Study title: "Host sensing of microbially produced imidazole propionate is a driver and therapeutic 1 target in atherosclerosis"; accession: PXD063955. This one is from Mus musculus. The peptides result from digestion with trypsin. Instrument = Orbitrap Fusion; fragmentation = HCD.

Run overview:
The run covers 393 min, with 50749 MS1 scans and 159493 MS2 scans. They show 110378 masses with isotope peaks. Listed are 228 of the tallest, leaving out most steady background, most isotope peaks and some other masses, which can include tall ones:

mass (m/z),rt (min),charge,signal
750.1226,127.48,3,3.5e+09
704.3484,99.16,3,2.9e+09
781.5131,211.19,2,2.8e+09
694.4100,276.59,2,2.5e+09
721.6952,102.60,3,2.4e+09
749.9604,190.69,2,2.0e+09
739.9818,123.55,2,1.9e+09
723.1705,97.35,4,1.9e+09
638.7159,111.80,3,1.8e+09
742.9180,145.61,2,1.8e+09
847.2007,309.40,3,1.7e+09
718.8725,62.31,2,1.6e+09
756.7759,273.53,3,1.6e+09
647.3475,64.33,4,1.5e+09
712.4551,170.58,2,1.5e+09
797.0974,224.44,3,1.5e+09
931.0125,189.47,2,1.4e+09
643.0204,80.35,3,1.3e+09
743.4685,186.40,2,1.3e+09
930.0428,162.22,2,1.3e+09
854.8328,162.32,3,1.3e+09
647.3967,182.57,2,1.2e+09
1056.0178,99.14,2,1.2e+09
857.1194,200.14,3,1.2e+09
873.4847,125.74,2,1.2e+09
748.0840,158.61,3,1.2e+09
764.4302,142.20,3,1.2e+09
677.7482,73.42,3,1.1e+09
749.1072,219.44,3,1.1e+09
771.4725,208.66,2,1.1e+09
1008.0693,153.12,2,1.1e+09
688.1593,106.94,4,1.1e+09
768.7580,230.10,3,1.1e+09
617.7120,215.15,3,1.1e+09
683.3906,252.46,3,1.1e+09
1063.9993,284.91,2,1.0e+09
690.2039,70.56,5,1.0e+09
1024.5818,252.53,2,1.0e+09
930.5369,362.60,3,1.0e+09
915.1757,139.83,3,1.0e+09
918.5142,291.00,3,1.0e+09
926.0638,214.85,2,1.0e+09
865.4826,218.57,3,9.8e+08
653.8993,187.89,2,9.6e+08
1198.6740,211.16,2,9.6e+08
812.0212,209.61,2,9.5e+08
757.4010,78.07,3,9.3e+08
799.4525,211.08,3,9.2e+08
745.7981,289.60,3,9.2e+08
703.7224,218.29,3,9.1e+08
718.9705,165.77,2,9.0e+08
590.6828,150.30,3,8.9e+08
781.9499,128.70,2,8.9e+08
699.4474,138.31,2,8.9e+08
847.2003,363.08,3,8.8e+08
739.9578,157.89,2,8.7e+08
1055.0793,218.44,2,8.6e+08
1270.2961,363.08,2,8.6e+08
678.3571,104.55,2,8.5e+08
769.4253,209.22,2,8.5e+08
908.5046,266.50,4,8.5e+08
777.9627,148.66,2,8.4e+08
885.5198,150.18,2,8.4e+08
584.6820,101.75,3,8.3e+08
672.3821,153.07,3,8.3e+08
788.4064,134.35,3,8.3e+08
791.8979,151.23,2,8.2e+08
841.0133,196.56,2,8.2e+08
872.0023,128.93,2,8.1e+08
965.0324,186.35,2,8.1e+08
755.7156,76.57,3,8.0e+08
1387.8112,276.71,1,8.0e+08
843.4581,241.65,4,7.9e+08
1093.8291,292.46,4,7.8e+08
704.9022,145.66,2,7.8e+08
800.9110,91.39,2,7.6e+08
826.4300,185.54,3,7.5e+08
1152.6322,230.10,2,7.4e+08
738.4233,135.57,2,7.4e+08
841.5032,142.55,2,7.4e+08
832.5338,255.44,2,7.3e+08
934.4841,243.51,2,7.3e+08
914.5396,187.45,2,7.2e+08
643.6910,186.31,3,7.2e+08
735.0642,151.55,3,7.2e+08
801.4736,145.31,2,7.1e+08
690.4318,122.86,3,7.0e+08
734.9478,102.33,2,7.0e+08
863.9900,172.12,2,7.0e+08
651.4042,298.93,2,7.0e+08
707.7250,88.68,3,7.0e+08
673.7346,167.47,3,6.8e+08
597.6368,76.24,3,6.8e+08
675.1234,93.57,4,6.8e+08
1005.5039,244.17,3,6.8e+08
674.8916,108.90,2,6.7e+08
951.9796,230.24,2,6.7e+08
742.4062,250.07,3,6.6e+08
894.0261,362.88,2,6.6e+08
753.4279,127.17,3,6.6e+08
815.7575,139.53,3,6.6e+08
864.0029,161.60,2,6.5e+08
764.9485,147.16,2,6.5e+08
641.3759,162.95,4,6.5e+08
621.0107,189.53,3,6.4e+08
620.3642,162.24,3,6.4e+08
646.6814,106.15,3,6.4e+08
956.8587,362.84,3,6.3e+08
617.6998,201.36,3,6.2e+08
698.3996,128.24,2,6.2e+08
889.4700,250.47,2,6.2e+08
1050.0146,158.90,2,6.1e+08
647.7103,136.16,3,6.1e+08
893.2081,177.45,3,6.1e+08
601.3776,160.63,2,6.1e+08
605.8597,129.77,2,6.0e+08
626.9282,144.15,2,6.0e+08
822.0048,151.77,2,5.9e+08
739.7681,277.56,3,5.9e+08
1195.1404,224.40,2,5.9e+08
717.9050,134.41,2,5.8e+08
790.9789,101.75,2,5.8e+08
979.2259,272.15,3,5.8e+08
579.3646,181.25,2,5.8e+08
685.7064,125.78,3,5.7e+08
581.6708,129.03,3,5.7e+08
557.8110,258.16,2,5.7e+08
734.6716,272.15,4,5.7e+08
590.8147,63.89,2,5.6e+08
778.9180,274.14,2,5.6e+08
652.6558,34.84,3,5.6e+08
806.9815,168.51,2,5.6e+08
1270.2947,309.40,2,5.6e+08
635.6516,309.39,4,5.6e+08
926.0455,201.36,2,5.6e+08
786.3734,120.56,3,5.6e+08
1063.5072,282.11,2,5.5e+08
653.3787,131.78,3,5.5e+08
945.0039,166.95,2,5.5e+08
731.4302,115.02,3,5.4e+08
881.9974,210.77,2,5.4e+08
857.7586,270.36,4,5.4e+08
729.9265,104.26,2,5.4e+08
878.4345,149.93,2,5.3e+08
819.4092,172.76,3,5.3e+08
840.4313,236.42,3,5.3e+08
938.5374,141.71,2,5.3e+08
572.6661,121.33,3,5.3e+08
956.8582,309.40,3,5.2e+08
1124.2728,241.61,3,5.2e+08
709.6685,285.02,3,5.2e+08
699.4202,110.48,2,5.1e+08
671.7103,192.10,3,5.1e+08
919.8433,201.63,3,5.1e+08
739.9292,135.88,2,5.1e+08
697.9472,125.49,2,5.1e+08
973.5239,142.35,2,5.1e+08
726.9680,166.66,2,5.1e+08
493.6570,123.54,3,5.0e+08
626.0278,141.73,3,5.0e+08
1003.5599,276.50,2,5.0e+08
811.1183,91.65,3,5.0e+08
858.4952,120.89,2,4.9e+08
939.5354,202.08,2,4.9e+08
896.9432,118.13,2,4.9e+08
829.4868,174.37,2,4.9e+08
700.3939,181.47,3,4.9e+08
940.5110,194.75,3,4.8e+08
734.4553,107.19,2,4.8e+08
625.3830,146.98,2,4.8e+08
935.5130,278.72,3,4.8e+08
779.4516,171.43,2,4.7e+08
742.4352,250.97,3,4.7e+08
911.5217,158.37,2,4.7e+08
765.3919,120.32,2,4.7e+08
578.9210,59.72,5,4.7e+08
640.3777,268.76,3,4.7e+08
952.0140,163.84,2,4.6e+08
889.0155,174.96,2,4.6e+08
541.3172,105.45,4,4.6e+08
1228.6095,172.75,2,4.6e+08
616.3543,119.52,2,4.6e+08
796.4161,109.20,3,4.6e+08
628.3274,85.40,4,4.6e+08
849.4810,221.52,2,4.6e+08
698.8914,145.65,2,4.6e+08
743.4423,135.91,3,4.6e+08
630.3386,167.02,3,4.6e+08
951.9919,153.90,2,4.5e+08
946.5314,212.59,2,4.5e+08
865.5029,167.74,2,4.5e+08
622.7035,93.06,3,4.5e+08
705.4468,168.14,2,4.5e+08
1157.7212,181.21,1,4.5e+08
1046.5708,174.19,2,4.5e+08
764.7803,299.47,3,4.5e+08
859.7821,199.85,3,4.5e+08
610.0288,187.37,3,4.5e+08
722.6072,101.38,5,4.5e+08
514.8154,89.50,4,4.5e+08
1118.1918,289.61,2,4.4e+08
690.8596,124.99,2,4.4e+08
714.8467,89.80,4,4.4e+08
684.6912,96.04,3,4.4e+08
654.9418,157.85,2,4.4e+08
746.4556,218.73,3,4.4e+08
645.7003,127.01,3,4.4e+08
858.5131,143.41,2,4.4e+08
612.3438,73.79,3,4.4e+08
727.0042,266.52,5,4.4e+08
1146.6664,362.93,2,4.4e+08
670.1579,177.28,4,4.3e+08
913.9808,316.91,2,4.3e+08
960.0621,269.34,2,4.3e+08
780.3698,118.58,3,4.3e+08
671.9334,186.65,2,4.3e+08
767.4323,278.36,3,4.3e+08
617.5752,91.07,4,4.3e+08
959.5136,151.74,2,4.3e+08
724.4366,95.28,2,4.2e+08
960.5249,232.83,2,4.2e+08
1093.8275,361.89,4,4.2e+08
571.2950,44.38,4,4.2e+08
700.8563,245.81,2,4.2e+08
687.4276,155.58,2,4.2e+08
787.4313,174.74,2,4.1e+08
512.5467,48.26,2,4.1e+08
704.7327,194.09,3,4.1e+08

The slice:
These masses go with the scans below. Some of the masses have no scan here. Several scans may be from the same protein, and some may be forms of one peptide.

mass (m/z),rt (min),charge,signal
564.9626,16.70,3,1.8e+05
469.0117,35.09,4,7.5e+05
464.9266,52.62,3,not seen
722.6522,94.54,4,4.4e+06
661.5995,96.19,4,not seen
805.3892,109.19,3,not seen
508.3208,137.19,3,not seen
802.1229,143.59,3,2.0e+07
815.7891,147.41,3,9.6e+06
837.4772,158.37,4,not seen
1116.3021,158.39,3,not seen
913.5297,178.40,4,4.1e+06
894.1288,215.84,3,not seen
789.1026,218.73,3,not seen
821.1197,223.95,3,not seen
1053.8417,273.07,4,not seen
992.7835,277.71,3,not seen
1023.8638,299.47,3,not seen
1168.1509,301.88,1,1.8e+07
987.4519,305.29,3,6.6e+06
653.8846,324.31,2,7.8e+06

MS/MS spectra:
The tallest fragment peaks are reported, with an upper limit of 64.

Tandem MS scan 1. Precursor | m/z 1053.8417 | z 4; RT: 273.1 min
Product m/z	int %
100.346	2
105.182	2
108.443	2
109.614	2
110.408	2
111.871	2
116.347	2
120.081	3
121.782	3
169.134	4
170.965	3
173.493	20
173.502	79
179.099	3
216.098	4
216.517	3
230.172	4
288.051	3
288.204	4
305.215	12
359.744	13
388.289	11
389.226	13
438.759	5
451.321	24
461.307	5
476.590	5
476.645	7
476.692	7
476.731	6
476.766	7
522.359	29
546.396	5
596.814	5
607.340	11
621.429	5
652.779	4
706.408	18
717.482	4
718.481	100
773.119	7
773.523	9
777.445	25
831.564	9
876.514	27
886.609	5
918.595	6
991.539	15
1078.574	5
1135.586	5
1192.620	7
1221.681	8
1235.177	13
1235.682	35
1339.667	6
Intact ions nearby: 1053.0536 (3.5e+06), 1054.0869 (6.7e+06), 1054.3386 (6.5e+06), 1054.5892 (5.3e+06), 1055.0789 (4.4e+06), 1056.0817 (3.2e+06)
Match: (+304.21)-STNVAVDSGGFDELGGLLK(+304.21)PTVASQNQSLPVAK(+304.21) - secure
Assignments:
| m/z | ion |
|---|---|
| 451.32 | y1 |
| 522.36 | y2 |
| 621.43 | y3 |
| 718.48 | y4 |
| 359.74 | y4^2+ |
| 831.56 | y5 |
| 918.60 | y6 |
| 607.34 | b3 |
| 706.41 | b4 |
| 777.45 | b5 |
| 876.51 | b6 |
| 991.54 | b7 |
| 1078.57 | b8 |
| 1135.59 | b9 |
| 1192.62 | b10 |
| 1235.18 | b19^2+ |
| 216.10 | int TN |
| 546.40 | int LK(+304.21) |
| 120.08 | imm F |
| 305.22 | whole tag |
| 1235.68 | b19^2+ isotope |

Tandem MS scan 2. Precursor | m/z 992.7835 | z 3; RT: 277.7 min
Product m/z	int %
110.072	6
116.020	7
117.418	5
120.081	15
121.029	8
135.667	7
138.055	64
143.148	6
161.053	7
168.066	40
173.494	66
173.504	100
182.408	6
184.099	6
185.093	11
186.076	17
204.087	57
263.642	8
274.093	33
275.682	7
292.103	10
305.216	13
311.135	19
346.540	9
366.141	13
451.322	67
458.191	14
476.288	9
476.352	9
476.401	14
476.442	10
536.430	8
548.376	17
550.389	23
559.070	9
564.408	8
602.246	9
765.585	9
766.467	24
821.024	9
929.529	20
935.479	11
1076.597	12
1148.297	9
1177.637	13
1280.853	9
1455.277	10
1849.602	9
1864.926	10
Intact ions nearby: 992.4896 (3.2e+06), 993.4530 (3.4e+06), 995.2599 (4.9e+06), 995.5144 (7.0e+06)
Match: (+42.01)-AASGESGASGGGGSTEEAFM(+15.99)TFYSEVK(+304.21) - probable
Assignments:
| m/z | ion |
|---|---|
| 451.32 | y1 |
| 550.39 | y2 |
| 766.47 | y4 |
| 929.53 | y5 |
| 1076.60 | y6 |
| 1177.64 | y7 |
| 185.09 | b2 |
| 458.19 | b5 |
| 602.25 | b7 |
| 311.14 | b4-18 |
| 120.08 | imm F |
| 305.22 | whole tag |

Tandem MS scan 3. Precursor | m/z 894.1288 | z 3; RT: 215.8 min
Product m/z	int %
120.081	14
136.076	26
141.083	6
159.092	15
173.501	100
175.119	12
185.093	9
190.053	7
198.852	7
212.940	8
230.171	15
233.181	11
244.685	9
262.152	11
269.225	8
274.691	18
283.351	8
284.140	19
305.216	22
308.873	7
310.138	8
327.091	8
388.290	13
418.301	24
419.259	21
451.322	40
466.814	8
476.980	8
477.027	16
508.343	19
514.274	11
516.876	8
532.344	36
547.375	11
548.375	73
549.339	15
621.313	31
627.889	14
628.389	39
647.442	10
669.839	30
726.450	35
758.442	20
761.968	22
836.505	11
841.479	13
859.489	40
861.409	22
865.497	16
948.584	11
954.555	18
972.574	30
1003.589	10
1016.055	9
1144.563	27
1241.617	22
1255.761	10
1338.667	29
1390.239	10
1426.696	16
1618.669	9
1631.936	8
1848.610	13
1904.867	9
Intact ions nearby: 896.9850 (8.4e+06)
Match: (+304.21)-NLPETIPWSPPPSVGASGTPESR - probable
Assignments:
| m/z | ion |
|---|---|
| 175.12 | y1 |
| 262.15 | y2 |
| 861.41 | y9 |
| 1144.56 | y12 |
| 1241.62 | y13 |
| 621.31 | y13^2+ |
| 1338.67 | y14 |
| 669.84 | y14^2+ |
| 419.26 | b1 |
| 532.34 | b2 |
| 758.44 | b4 |
| 859.49 | b5 |
| 972.57 | b6 |
| 841.48 | b5-18 |
| 954.56 | b6-18 |
| 159.09 | imm W |
| 305.22 | whole tag |

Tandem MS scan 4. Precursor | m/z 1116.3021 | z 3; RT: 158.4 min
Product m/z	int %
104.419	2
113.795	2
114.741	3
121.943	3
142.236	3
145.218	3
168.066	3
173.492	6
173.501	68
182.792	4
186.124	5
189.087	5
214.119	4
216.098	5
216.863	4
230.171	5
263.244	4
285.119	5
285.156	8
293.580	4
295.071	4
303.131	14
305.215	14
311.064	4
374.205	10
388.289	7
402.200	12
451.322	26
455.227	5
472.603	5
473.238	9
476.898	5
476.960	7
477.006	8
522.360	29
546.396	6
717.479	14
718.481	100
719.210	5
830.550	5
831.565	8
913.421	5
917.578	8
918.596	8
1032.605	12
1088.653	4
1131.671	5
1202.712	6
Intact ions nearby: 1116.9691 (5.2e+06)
Match: STNVAVDSGGGLLK(+304.21)PTVASQNQSLPVAK(+304.21) - probable
Assignments:
| m/z | ion |
|---|---|
| 451.32 | y1 |
| 522.36 | y2 |
| 718.48 | y4 |
| 831.57 | y5 |
| 918.60 | y6 |
| 1088.65 | y15^2+ |
| 189.09 | b2 |
| 303.13 | b3 |
| 402.20 | b4 |
| 473.24 | b5 |
| 285.12 | b3-18 |
| 455.23 | b5-18 |
| 374.21 | a4 |
| 186.12 | int NV-28 |
| 214.12 | int NV |
| 216.10 | int TN |
| 285.16 | int NVA |
| 546.40 | int LK(+304.21) |
| 305.22 | whole tag |

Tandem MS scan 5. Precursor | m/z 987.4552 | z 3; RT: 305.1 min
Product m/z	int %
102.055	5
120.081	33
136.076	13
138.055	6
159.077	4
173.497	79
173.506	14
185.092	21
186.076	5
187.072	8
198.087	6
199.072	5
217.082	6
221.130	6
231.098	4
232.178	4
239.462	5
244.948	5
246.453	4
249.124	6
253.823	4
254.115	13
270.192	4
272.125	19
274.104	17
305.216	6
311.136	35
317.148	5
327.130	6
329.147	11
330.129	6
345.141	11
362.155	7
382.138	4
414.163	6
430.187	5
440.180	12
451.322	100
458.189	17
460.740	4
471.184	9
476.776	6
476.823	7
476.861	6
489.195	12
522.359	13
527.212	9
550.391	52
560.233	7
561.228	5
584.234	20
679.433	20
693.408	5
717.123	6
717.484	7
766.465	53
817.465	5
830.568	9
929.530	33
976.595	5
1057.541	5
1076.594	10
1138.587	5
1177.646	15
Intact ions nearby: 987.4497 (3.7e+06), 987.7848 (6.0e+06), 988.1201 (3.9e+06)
Compared with scan 2, the neutral mass is about 15.98 Da lighter. The peaks in common include scan 2's b2, b5, y1, y2, y4, y5, y6 and y7.
Match: (+42.01)-AASGESGASGGGGSTEEAFMTFYSEVK(+304.21) - probable
Assignments:
| m/z | ion |
|---|---|
| 451.32 | y1 |
| 550.39 | y2 |
| 679.43 | y3 |
| 766.47 | y4 |
| 929.53 | y5 |
| 1076.59 | y6 |
| 1177.65 | y7 |
| 185.09 | b2 |
| 272.13 | b3 |
| 329.15 | b4 |
| 458.19 | b5 |
| 254.12 | b3-18 |
| 311.14 | b4-18 |
| 440.18 | b5-18 |
| 527.21 | b6-18 |
| 584.23 | b7-18 |
| 159.08 | int AS |
| 187.07 | int GE |
| 199.07 | int ES-18 |
| 217.08 | int ES |
| 221.13 | int TF-28 |
| 231.10 | int TE |
| 249.12 | int TF |
| 274.10 | int SGE |
| 330.13 | int EEA |
| 345.14 | int ASGE |
| 102.06 | imm E |
| 120.08 | imm F |
| 136.08 | imm Y |
| 305.22 | whole tag |

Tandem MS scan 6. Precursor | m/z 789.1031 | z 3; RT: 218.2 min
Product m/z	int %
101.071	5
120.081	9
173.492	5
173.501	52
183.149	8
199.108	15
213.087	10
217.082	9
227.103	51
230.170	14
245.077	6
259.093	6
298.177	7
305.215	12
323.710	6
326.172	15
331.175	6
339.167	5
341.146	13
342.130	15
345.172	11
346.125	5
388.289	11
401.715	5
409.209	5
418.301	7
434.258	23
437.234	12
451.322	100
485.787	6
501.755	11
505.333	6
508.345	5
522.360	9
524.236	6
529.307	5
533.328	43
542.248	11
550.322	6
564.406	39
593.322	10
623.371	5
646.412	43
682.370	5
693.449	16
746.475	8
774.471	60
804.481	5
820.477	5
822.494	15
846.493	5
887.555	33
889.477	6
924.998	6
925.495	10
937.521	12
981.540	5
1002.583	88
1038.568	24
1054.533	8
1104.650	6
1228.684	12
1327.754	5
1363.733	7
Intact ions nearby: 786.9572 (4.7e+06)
Match: (+304.21)-EVLQIDPEVTDEEIK(+304.21) - secure
Assignments:
| m/z | ion |
|---|---|
| 451.32 | y1 |
| 564.41 | y2 |
| 693.45 | y3 |
| 822.49 | y4 |
| 937.52 | y5 |
| 1038.57 | y6 |
| 1363.73 | y9 |
| 682.37 | y9^2+ |
| 434.26 | b1 |
| 533.33 | b2 |
| 646.41 | b3 |
| 774.47 | b4 |
| 887.56 | b5 |
| 1002.58 | b6 |
| 1228.68 | b8 |
| 1327.75 | b9 |
| 804.48 | y4-18 |
| 505.33 | a2 |
| 746.48 | a4 |
| 199.11 | int PE-28 |
| 213.09 | int DP |
| 217.08 | int TD |
| 227.10 | int PE |
| 245.08 | int DE |
| 259.09 | int EE |
| 326.17 | int IDP |
| 342.13 | int DPE |
| 346.13 | int TDE |
| 542.25 | int PEVTD |
| 101.07 | imm Q |
| 305.22 | whole tag |

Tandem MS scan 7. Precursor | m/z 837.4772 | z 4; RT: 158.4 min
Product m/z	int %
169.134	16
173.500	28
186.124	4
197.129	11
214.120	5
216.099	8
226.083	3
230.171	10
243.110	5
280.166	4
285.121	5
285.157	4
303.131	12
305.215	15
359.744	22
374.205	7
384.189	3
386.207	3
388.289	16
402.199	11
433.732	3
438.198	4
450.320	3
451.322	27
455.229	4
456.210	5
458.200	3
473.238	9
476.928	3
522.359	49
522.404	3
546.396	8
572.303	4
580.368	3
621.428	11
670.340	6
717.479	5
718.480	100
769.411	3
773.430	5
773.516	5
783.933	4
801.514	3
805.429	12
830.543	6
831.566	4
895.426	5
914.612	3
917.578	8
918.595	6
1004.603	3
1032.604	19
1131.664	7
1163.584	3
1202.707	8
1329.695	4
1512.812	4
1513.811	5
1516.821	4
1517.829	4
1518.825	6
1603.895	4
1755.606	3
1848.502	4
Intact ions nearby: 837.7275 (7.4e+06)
Same neutral mass as scan 4, in a different charge state and at about the same time. The peaks in common include scan 4's b3, b4, b5, y1, y2, y4, y5 and y6.
Match: STNVAVDSGGGLLK(+304.21)PTVASQNQSLPVAK(+304.21) - probable
Assignments:
| m/z | ion |
|---|---|
| 451.32 | y1 |
| 522.36 | y2 |
| 621.43 | y3 |
| 718.48 | y4 |
| 359.74 | y4^2+ |
| 831.57 | y5 |
| 918.60 | y6 |
| 303.13 | b3 |
| 402.20 | b4 |
| 473.24 | b5 |
| 572.30 | b6 |
| 1603.90 | b14 |
| 285.12 | b3-18 |
| 384.19 | b4-18 |
| 455.23 | b5-18 |
| 456.21 | b5-17 |
| 374.21 | a4 |
| 169.13 | int PV-28 |
| 186.12 | int NV-28 |
| 197.13 | int PV |
| 214.12 | int NV |
| 216.10 | int TN |
| 243.11 | int QN |
| 285.16 | int NVA |
| 386.21 | int TNVA |
| 458.20 | int SQNQ |
| 546.40 | int LK(+304.21) |
| 305.22 | whole tag |

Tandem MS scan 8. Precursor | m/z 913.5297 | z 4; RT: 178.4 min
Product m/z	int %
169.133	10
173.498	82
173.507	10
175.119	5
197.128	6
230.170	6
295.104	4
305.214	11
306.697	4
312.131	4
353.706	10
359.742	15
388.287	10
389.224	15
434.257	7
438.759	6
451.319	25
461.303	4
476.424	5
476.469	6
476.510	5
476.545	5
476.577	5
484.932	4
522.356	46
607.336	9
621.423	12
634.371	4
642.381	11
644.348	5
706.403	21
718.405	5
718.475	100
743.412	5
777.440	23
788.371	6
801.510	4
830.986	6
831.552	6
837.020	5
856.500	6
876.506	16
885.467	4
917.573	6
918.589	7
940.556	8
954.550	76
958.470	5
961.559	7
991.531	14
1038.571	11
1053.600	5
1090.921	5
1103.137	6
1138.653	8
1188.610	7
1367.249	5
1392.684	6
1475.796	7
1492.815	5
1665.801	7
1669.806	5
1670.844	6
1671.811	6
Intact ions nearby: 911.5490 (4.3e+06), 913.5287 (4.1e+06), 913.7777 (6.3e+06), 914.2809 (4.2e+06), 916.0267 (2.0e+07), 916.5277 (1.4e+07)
Compared with scan 4, the neutral mass is about 304.21 Da heavier. Shared peaks include that scan's y1, y2, y4, y5 and y6. Moved by the same mass: scan 4's b3 to 607.34, b4 to 706.40, b5 to 777.44.
Match: (+304.21)-STNVAVDSGGGLLK(+304.21)PTVASQNQSLPVAK(+304.21) - secure
Assignments:
| m/z | ion |
|---|---|
| 451.32 | y1 |
| 522.36 | y2 |
| 621.42 | y3 |
| 718.48 | y4 |
| 359.74 | y4^2+ |
| 831.55 | y5 |
| 918.59 | y6 |
| 607.34 | b3 |
| 706.40 | b4 |
| 777.44 | b5 |
| 876.51 | b6 |
| 991.53 | b7 |
| 1475.80 | b13 |
| 954.55 | b14^2+ |
| 1053.60 | b16^2+ |
| 1103.14 | b17^2+ |
| 1138.65 | b18^2+ |
| 1367.25 | b22^2+ |
| 169.13 | int PV-28 |
| 197.13 | int PV |
| 305.21 | whole tag |

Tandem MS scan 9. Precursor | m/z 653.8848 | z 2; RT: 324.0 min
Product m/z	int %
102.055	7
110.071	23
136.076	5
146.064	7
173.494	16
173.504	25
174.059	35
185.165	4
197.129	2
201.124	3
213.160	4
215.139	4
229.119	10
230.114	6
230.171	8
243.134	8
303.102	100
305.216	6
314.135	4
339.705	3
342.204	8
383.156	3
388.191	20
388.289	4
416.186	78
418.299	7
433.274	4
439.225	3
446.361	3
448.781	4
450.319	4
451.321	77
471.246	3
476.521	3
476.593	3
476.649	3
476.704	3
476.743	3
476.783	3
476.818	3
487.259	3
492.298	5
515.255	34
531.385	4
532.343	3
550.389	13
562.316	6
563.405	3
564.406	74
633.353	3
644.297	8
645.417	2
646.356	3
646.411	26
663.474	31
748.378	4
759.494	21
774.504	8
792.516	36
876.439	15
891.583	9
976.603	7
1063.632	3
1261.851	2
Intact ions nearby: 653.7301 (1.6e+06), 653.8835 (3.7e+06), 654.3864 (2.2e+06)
Match: (+42.01)-MELVEVLK(+304.21) - secure
Assignments:
| m/z | ion |
|---|---|
| 451.32 | y1 |
| 564.41 | y2 |
| 663.47 | y3 |
| 792.52 | y4 |
| 891.58 | y5 |
| 174.06 | b1 |
| 303.10 | b2 |
| 416.19 | b3 |
| 515.26 | b4 |
| 644.30 | b5 |
| 774.50 | y4-18 |
| 146.06 | a1 |
| 388.19 | a3 |
| 487.26 | a4 |
| 185.17 | int LV-28 |
| 201.12 | int VE-28 |
| 213.16 | int LV |
| 215.14 | int EL-28 |
| 229.12 | int VE |
| 243.13 | int EL |
| 342.20 | int ELV |
| 471.25 | int ELVE |
| 102.06 | imm E |
| 305.22 | whole tag |

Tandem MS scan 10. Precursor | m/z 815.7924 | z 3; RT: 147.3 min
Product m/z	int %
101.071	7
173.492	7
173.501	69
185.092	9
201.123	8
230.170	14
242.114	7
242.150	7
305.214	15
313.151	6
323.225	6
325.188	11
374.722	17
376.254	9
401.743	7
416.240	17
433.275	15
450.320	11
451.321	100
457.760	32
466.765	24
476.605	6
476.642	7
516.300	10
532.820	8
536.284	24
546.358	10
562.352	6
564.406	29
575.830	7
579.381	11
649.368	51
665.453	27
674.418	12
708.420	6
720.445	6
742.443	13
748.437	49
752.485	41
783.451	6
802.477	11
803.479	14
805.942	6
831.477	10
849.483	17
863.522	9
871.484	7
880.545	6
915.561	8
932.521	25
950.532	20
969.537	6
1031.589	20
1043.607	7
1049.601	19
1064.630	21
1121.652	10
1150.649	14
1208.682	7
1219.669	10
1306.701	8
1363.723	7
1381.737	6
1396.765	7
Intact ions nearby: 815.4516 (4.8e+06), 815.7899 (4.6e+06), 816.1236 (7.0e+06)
Match: (+304.21)-AC(+57.02)LVTTVTSSGPSQSTIK(+304.21) - secure
Assignments:
| m/z | ion |
|---|---|
| 451.32 | y1 |
| 564.41 | y2 |
| 665.45 | y3 |
| 752.49 | y4 |
| 880.55 | y5 |
| 1064.63 | y7 |
| 532.82 | y7^2+ |
| 1121.65 | y8 |
| 1208.68 | y9 |
| 1396.77 | y11 |
| 376.25 | b1 |
| 536.28 | b2 |
| 649.37 | b3 |
| 748.44 | b4 |
| 849.48 | b5 |
| 950.53 | b6 |
| 1049.60 | b7 |
| 1150.65 | b8 |
| 1381.74 | b11 |
| 863.52 | y5-17 |
| 831.48 | b5-18 |
| 932.52 | b6-18 |
| 1031.59 | b7-18 |
| 1219.67 | b9-18 |
| 1306.70 | b10-18 |
| 1363.72 | b11-18 |
| 720.45 | a4 |
| 185.09 | int PS |
| 201.12 | int VT |
| 242.11 | int SGP |
| 313.15 | int PSQ |
| 101.07 | imm Q |
| 305.21 | whole tag |
Likely interfering peptide: (+304.21)-QLQQLQEGTLQEYQK(+304.21), 3+, precursor 814.79. Ions: b2 546.36, y2 579.38, b3 674.42, y3 742.44, b4 802.48, y4 871.48, b5 915.56

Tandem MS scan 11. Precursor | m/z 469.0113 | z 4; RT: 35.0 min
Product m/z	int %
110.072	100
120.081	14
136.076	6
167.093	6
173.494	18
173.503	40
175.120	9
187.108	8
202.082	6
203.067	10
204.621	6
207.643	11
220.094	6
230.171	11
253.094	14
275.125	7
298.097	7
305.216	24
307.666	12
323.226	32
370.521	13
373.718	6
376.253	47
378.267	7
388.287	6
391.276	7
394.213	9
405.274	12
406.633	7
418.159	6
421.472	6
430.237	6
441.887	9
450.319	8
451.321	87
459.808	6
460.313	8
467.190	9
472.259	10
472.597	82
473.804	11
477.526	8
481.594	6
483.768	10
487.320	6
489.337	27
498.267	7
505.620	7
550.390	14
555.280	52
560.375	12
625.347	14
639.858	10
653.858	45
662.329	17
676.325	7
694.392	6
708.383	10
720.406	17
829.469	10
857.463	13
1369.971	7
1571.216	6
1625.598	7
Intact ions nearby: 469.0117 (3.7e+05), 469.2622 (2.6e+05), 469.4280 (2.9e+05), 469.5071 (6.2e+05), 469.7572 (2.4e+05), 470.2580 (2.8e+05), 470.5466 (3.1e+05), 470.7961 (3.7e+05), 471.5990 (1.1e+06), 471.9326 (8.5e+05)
Match: (+304.21)-ALAC(+57.02)HHDVDVK(+304.21) - secure
Assignments:
| m/z | ion |
|---|---|
| 451.32 | y1 |
| 550.39 | y2 |
| 376.25 | b1 |
| 489.34 | b2 |
| 560.38 | b3 |
| 720.41 | b4 |
| 857.46 | b5 |
| 555.28 | b7^2+ |
| 370.52 | b7^3+ |
| 662.33 | b9^2+ |
| 441.89 | b9^3+ |
| 829.47 | a5 |
| 467.19 | int HDVD |
| 110.07 | imm H |
| 305.22 | whole tag |

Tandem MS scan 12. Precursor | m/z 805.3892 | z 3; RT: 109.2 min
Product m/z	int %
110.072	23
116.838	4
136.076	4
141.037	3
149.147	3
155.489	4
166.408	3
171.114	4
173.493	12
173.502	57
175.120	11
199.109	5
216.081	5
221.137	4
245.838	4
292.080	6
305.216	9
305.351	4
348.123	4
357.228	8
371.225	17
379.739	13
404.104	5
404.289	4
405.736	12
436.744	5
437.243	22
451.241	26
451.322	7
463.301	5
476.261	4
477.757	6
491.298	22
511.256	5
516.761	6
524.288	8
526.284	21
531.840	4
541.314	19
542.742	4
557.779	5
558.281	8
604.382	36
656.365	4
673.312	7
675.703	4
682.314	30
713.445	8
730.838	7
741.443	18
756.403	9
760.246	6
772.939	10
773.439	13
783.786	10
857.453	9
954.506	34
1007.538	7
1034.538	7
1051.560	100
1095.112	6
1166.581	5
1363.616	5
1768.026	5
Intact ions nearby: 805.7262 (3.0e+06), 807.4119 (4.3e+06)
Match: (+304.21)-WLHC(+57.02)MTDDPPTTNPPTAR - secure
Assignments:
| m/z | ion |
|---|---|
| 175.12 | y1 |
| 541.31 | y5 |
| 756.40 | y7 |
| 857.45 | y8 |
| 954.51 | y9 |
| 477.76 | y9^2+ |
| 1051.56 | y10 |
| 526.28 | y10^2+ |
| 1166.58 | y11 |
| 491.30 | b1 |
| 604.38 | b2 |
| 741.44 | b3 |
| 371.23 | b3^2+ |
| 451.24 | b4^2+ |
| 516.76 | b5^2+ |
| 1363.62 | b8 |
| 682.31 | b8^2+ |
| 730.84 | b9^2+ |
| 524.29 | y5-17 |
| 1034.54 | y10-17 |
| 558.28 | b6-18^2+ |
| 673.31 | b8-18^2+ |
| 463.30 | a1 |
| 713.45 | a3 |
| 171.11 | int PT-28 |
| 199.11 | int PT |
| 292.08 | int C(+57.02)M |
| 348.12 | int MTD |
| 511.26 | int PPTTN |
| 110.07 | imm H |
| 305.22 | whole tag |

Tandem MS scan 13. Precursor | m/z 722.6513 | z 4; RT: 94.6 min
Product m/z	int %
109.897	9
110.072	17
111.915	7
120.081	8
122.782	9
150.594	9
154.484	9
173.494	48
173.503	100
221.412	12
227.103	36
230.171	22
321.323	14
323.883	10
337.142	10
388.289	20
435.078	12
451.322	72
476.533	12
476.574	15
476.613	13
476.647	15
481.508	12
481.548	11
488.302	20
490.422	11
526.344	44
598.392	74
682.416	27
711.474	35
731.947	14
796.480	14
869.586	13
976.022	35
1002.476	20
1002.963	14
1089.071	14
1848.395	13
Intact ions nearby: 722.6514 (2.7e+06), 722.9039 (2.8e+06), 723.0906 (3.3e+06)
Match: (+304.21)-KEGK(+304.21)PTNVEEDDPELFK(+304.21) - probable; else K(+304.21)EGK(+304.21)PTNVEEDDPELFK(+304.21) - outside chance
Too few site-determining ions to place the modification firmly.
Assignments (first sequence):
| m/z | ion |
|---|---|
| 451.32 | y1 |
| 598.39 | y2 |
| 711.47 | y3 |
| 526.34 | b4^2+ |
| 682.42 | b7^2+ |
| 731.95 | b8^2+ |
| 488.30 | b8^3+ |
| 796.48 | b9^2+ |
| 976.02 | b12^2+ |
| 1089.07 | b14^2+ |
| 227.10 | int PE |
| 120.08 | imm F |

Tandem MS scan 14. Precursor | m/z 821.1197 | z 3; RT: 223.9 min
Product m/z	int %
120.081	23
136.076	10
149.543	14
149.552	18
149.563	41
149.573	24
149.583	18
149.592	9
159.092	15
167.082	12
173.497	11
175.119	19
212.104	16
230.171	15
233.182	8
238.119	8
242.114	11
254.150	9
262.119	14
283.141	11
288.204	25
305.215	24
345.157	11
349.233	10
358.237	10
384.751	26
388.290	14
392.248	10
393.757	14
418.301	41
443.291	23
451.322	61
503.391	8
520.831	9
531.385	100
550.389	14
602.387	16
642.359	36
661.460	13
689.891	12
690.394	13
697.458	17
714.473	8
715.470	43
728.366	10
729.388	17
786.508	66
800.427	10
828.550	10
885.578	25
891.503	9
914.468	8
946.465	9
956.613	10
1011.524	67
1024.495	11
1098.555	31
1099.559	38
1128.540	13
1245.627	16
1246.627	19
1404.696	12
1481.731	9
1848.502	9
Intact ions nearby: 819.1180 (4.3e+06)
Match: (+304.21)-LIPSAVATGTFSPNASPGAEIR isolated at M+1 - secure
Assignments:
| m/z | ion |
|---|---|
| 175.12 | y1 |
| 288.20 | y2 |
| 642.36 | y6 |
| 729.39 | y7 |
| 800.43 | y8 |
| 914.47 | y9 |
| 1011.52 | y10 |
| 1098.56 | y11 |
| 1245.63 | y12 |
| 418.30 | b1 |
| 531.39 | b2 |
| 715.47 | b4 |
| 786.51 | b5 |
| 885.58 | b6 |
| 956.61 | b7 |
| 697.46 | b4-18 |
| 503.39 | a2 |
| 212.10 | int PN |
| 242.11 | int SPG |
| 283.14 | int PNA |
| 120.08 | imm F |
| 305.22 | whole tag |
| 1099.56 | y11 isotope |
| 1246.63 | y12 isotope |

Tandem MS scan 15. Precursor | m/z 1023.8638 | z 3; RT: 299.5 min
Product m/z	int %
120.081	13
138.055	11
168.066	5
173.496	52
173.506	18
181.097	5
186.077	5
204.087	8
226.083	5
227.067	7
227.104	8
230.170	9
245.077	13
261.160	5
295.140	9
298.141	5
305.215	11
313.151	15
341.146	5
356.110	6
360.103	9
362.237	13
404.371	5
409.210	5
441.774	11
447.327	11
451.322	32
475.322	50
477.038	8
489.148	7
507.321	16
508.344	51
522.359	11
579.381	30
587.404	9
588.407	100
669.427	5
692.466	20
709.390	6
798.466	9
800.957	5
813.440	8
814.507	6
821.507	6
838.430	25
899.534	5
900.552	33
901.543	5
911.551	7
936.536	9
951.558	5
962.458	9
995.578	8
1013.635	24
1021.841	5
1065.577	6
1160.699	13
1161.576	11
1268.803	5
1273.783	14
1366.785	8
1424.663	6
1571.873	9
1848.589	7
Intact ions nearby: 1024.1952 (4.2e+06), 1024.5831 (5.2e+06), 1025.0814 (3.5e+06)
Match: (+304.21)-GIIPTNLFLQDEDEDEDELAGK(+304.21) - secure
Assignments:
| m/z | ion |
|---|---|
| 451.32 | y1 |
| 508.34 | y2 |
| 579.38 | y3 |
| 692.47 | y4 |
| 821.51 | y5 |
| 936.54 | y6 |
| 1065.58 | y7 |
| 362.24 | b1 |
| 475.32 | b2 |
| 588.41 | b3 |
| 900.55 | b6 |
| 1013.64 | b7 |
| 1160.70 | b8 |
| 1273.78 | b9 |
| 447.33 | a2 |
| 227.07 | int DE-18 |
| 245.08 | int DE |
| 261.16 | int LF |
| 295.14 | int PTN-18 |
| 313.15 | int PTN |
| 360.10 | int DED |
| 489.15 | int DEDE |
| 120.08 | imm F |
| 305.22 | whole tag |

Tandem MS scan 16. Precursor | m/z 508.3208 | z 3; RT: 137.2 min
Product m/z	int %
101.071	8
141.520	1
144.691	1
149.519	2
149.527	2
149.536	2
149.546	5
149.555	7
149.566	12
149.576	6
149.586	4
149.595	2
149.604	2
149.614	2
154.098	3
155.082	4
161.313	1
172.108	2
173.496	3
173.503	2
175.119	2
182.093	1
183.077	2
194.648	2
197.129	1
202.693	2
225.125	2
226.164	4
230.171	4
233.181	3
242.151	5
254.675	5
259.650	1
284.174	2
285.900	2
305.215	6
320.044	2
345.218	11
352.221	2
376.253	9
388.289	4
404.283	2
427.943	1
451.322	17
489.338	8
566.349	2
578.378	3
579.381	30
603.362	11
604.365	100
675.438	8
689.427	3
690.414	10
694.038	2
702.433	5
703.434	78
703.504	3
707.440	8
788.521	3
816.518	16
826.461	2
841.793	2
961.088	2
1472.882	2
Match: (+304.21)-ALDVIQAGK(+304.21) - secure
Assignments:
| m/z | ion |
|---|---|
| 451.32 | y1 |
| 226.16 | y1^2+ |
| 254.68 | y2^2+ |
| 579.38 | y3 |
| 707.44 | y4 |
| 376.25 | b1 |
| 489.34 | b2 |
| 604.37 | b3 |
| 703.43 | b4 |
| 816.52 | b5 |
| 689.43 | y4-18 |
| 690.41 | y4-17 |
| 675.44 | a4 |
| 788.52 | a5 |
| 242.15 | int IQ |
| 101.07 | imm Q |
| 305.22 | whole tag |

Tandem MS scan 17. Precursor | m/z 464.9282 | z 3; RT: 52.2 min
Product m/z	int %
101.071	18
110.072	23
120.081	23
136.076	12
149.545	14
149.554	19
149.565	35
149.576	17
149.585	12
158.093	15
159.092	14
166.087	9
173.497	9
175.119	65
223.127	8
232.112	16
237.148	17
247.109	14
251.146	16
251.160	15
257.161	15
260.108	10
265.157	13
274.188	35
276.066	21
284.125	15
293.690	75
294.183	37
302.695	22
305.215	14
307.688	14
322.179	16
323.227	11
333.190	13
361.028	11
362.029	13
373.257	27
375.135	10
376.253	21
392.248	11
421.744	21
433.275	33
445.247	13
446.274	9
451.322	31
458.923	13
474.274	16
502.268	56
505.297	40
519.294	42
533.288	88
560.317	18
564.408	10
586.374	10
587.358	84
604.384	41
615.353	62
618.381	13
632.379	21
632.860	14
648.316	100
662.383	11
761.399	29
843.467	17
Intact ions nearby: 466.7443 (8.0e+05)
Match: (+304.21)-AELSQNISAR - probable
Assignments:
| m/z | ion |
|---|---|
| 175.12 | y1 |
| 333.19 | y3 |
| 446.27 | y4 |
| 560.32 | y5 |
| 376.25 | b1 |
| 505.30 | b2 |
| 618.38 | b3 |
| 158.09 | y1-17 |
| 101.07 | imm Q |
| 305.22 | whole tag |

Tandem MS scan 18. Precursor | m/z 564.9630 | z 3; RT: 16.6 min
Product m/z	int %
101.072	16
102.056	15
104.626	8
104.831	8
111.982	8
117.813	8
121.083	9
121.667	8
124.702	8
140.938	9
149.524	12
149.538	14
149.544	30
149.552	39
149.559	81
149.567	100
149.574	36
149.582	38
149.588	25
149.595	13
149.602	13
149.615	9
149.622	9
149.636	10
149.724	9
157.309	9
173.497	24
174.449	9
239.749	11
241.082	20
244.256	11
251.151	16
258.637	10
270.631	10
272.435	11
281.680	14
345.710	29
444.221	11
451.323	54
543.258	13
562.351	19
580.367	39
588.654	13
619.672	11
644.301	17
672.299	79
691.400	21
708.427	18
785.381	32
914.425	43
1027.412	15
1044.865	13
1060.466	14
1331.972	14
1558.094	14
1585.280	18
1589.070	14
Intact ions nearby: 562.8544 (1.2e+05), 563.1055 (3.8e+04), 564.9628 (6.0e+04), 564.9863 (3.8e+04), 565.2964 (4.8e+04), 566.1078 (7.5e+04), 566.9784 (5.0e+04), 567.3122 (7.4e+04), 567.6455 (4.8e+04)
Match: QREEEIEAQEK(+304.21) - secure
Assignments:
| m/z | ion |
|---|---|
| 451.32 | y1 |
| 580.37 | y2 |
| 708.43 | y3 |
| 543.26 | b4 |
| 672.30 | b5 |
| 785.38 | b6 |
| 914.43 | b7 |
| 562.35 | y2-18 |
| 281.68 | y2-18^2+ |
| 691.40 | y3-17 |
| 345.71 | y3-18^2+ |
| 101.07 | a1 |
| 644.30 | a5 |
| 102.06 | imm E |

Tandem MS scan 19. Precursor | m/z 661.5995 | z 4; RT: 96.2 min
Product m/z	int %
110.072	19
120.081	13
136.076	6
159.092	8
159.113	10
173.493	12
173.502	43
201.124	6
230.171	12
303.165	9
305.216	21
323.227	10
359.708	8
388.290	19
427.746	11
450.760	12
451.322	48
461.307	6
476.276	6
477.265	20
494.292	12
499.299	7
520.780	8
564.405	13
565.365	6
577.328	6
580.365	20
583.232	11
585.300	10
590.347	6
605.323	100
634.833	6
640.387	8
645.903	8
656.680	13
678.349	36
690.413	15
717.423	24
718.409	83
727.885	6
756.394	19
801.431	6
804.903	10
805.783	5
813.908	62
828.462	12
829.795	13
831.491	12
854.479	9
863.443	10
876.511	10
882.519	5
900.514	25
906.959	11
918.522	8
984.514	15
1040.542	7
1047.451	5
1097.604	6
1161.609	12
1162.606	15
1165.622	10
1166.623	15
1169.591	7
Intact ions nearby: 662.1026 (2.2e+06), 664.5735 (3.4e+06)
Match: (+304.21)-GDQLLSVN(+0.98)GVSVEGEHHEK(+304.21) - secure
Assignments:
| m/z | ion |
|---|---|
| 451.32 | y1 |
| 580.37 | y2 |
| 717.42 | y3 |
| 854.48 | y4 |
| 427.75 | y4^2+ |
| 1040.54 | y6 |
| 520.78 | y6^2+ |
| 1169.59 | y7 |
| 585.30 | y7^2+ |
| 634.83 | y8^2+ |
| 678.35 | y9^2+ |
| 727.89 | y10^2+ |
| 756.39 | y11^2+ |
| 813.91 | y12^2+ |
| 863.44 | y13^2+ |
| 906.96 | y14^2+ |
| 477.27 | b2 |
| 605.32 | b3 |
| 718.41 | b4 |
| 831.49 | b5 |
| 918.52 | b6 |
| 804.90 | y12-18^2+ |
| 900.51 | b6-18 |
| 577.33 | a3 |
| 690.41 | a4 |
| 201.12 | int LS |
| 110.07 | imm H |
| 305.22 | whole tag |

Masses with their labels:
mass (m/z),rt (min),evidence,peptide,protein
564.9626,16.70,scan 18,QREEEIEAQEK(+304.21),Dnajc8
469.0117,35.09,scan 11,(+304.21)-ALAC(+57.02)HHDVDVK(+304.21),Armc10
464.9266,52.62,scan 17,(+304.21)-AELSQNISAR,Wdr11
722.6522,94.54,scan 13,(+304.21)-KEGK(+304.21)PTNVEEDDPELFK(+304.21) (site uncertain),Dnajc8
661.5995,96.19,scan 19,(+304.21)-GDQLLSVN(+0.98)GVSVEGEHHEK(+304.21),Lin7c (or a close relative)
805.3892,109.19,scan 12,(+304.21)-WLHC(+57.02)MTDDPPTTNPPTAR,Ndufa12
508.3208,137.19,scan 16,(+304.21)-ALDVIQAGK(+304.21),Dnajc8
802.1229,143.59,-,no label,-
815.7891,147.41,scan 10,(+304.21)-AC(+57.02)LVTTVTSSGPSQSTIK(+304.21),Wdr11
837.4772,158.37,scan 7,STNVAVDSGGGLLK(+304.21)PTVASQNQSLPVAK(+304.21),a variant or close relative of Picalm
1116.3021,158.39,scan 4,STNVAVDSGGGLLK(+304.21)PTVASQNQSLPVAK(+304.21),a variant or close relative of Picalm
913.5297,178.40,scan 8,(+304.21)-STNVAVDSGGGLLK(+304.21)PTVASQNQSLPVAK(+304.21),a variant or close relative of Picalm
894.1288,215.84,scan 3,(+304.21)-NLPETIPWSPPPSVGASGTPESR,Pkn1
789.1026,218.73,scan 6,(+304.21)-EVLQIDPEVTDEEIK(+304.21),Dnajc8
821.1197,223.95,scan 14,(+304.21)-LIPSAVATGTFSPNASPGAEIR isolated at M+1,Pkn1
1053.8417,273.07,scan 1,(+304.21)-STNVAVDSGGFDELGGLLK(+304.21)PTVASQNQSLPVAK(+304.21),Picalm
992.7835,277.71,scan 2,(+42.01)-AASGESGASGGGGSTEEAFM(+15.99)TFYSEVK(+304.21),Dnajc8
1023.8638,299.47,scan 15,(+304.21)-GIIPTNLFLQDEDEDEDELAGK(+304.21),Wfs1
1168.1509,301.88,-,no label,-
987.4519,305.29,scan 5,(+42.01)-AASGESGASGGGGSTEEAFMTFYSEVK(+304.21),Dnajc8
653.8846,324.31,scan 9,(+42.01)-MELVEVLK(+304.21),Ndufa12

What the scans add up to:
- Scans 1, 4, 7 and 8: 2 peptides of Phosphatidylinositol-binding clathrin assembly protein (Picalm, Q7M6Y3) or of its close relatives.
- Scans 2, 5, 6, 13, 16 and 18: 5 peptides of DnaJ homolog subfamily C member 8 (Dnajc8, Q6NZB0). These scans cover residues 2-28, 60-74, 119-127, 143-159 and 191-201 of its 253 residues.
- Scans 3 and 14: 2 peptides of Serine/threonine-protein kinase N1 (Pkn1, P70268). These scans cover residues 338-360 and 525-546 of its 946 residues.
- Scans 9 and 12: 2 peptides of NADH dehydrogenase [ubiquinone] 1 alpha subcomplex subunit 12 (Ndufa12, Q7TMF3). These scans cover residues 1-8 and 89-106 of its 145 residues.
- Scans 10 and 17: 2 peptides of WD repeat-containing protein 11 (Wdr11, Q8K1X1). These scans cover residues 666-675 and 1033-1050 of its 1223 residues.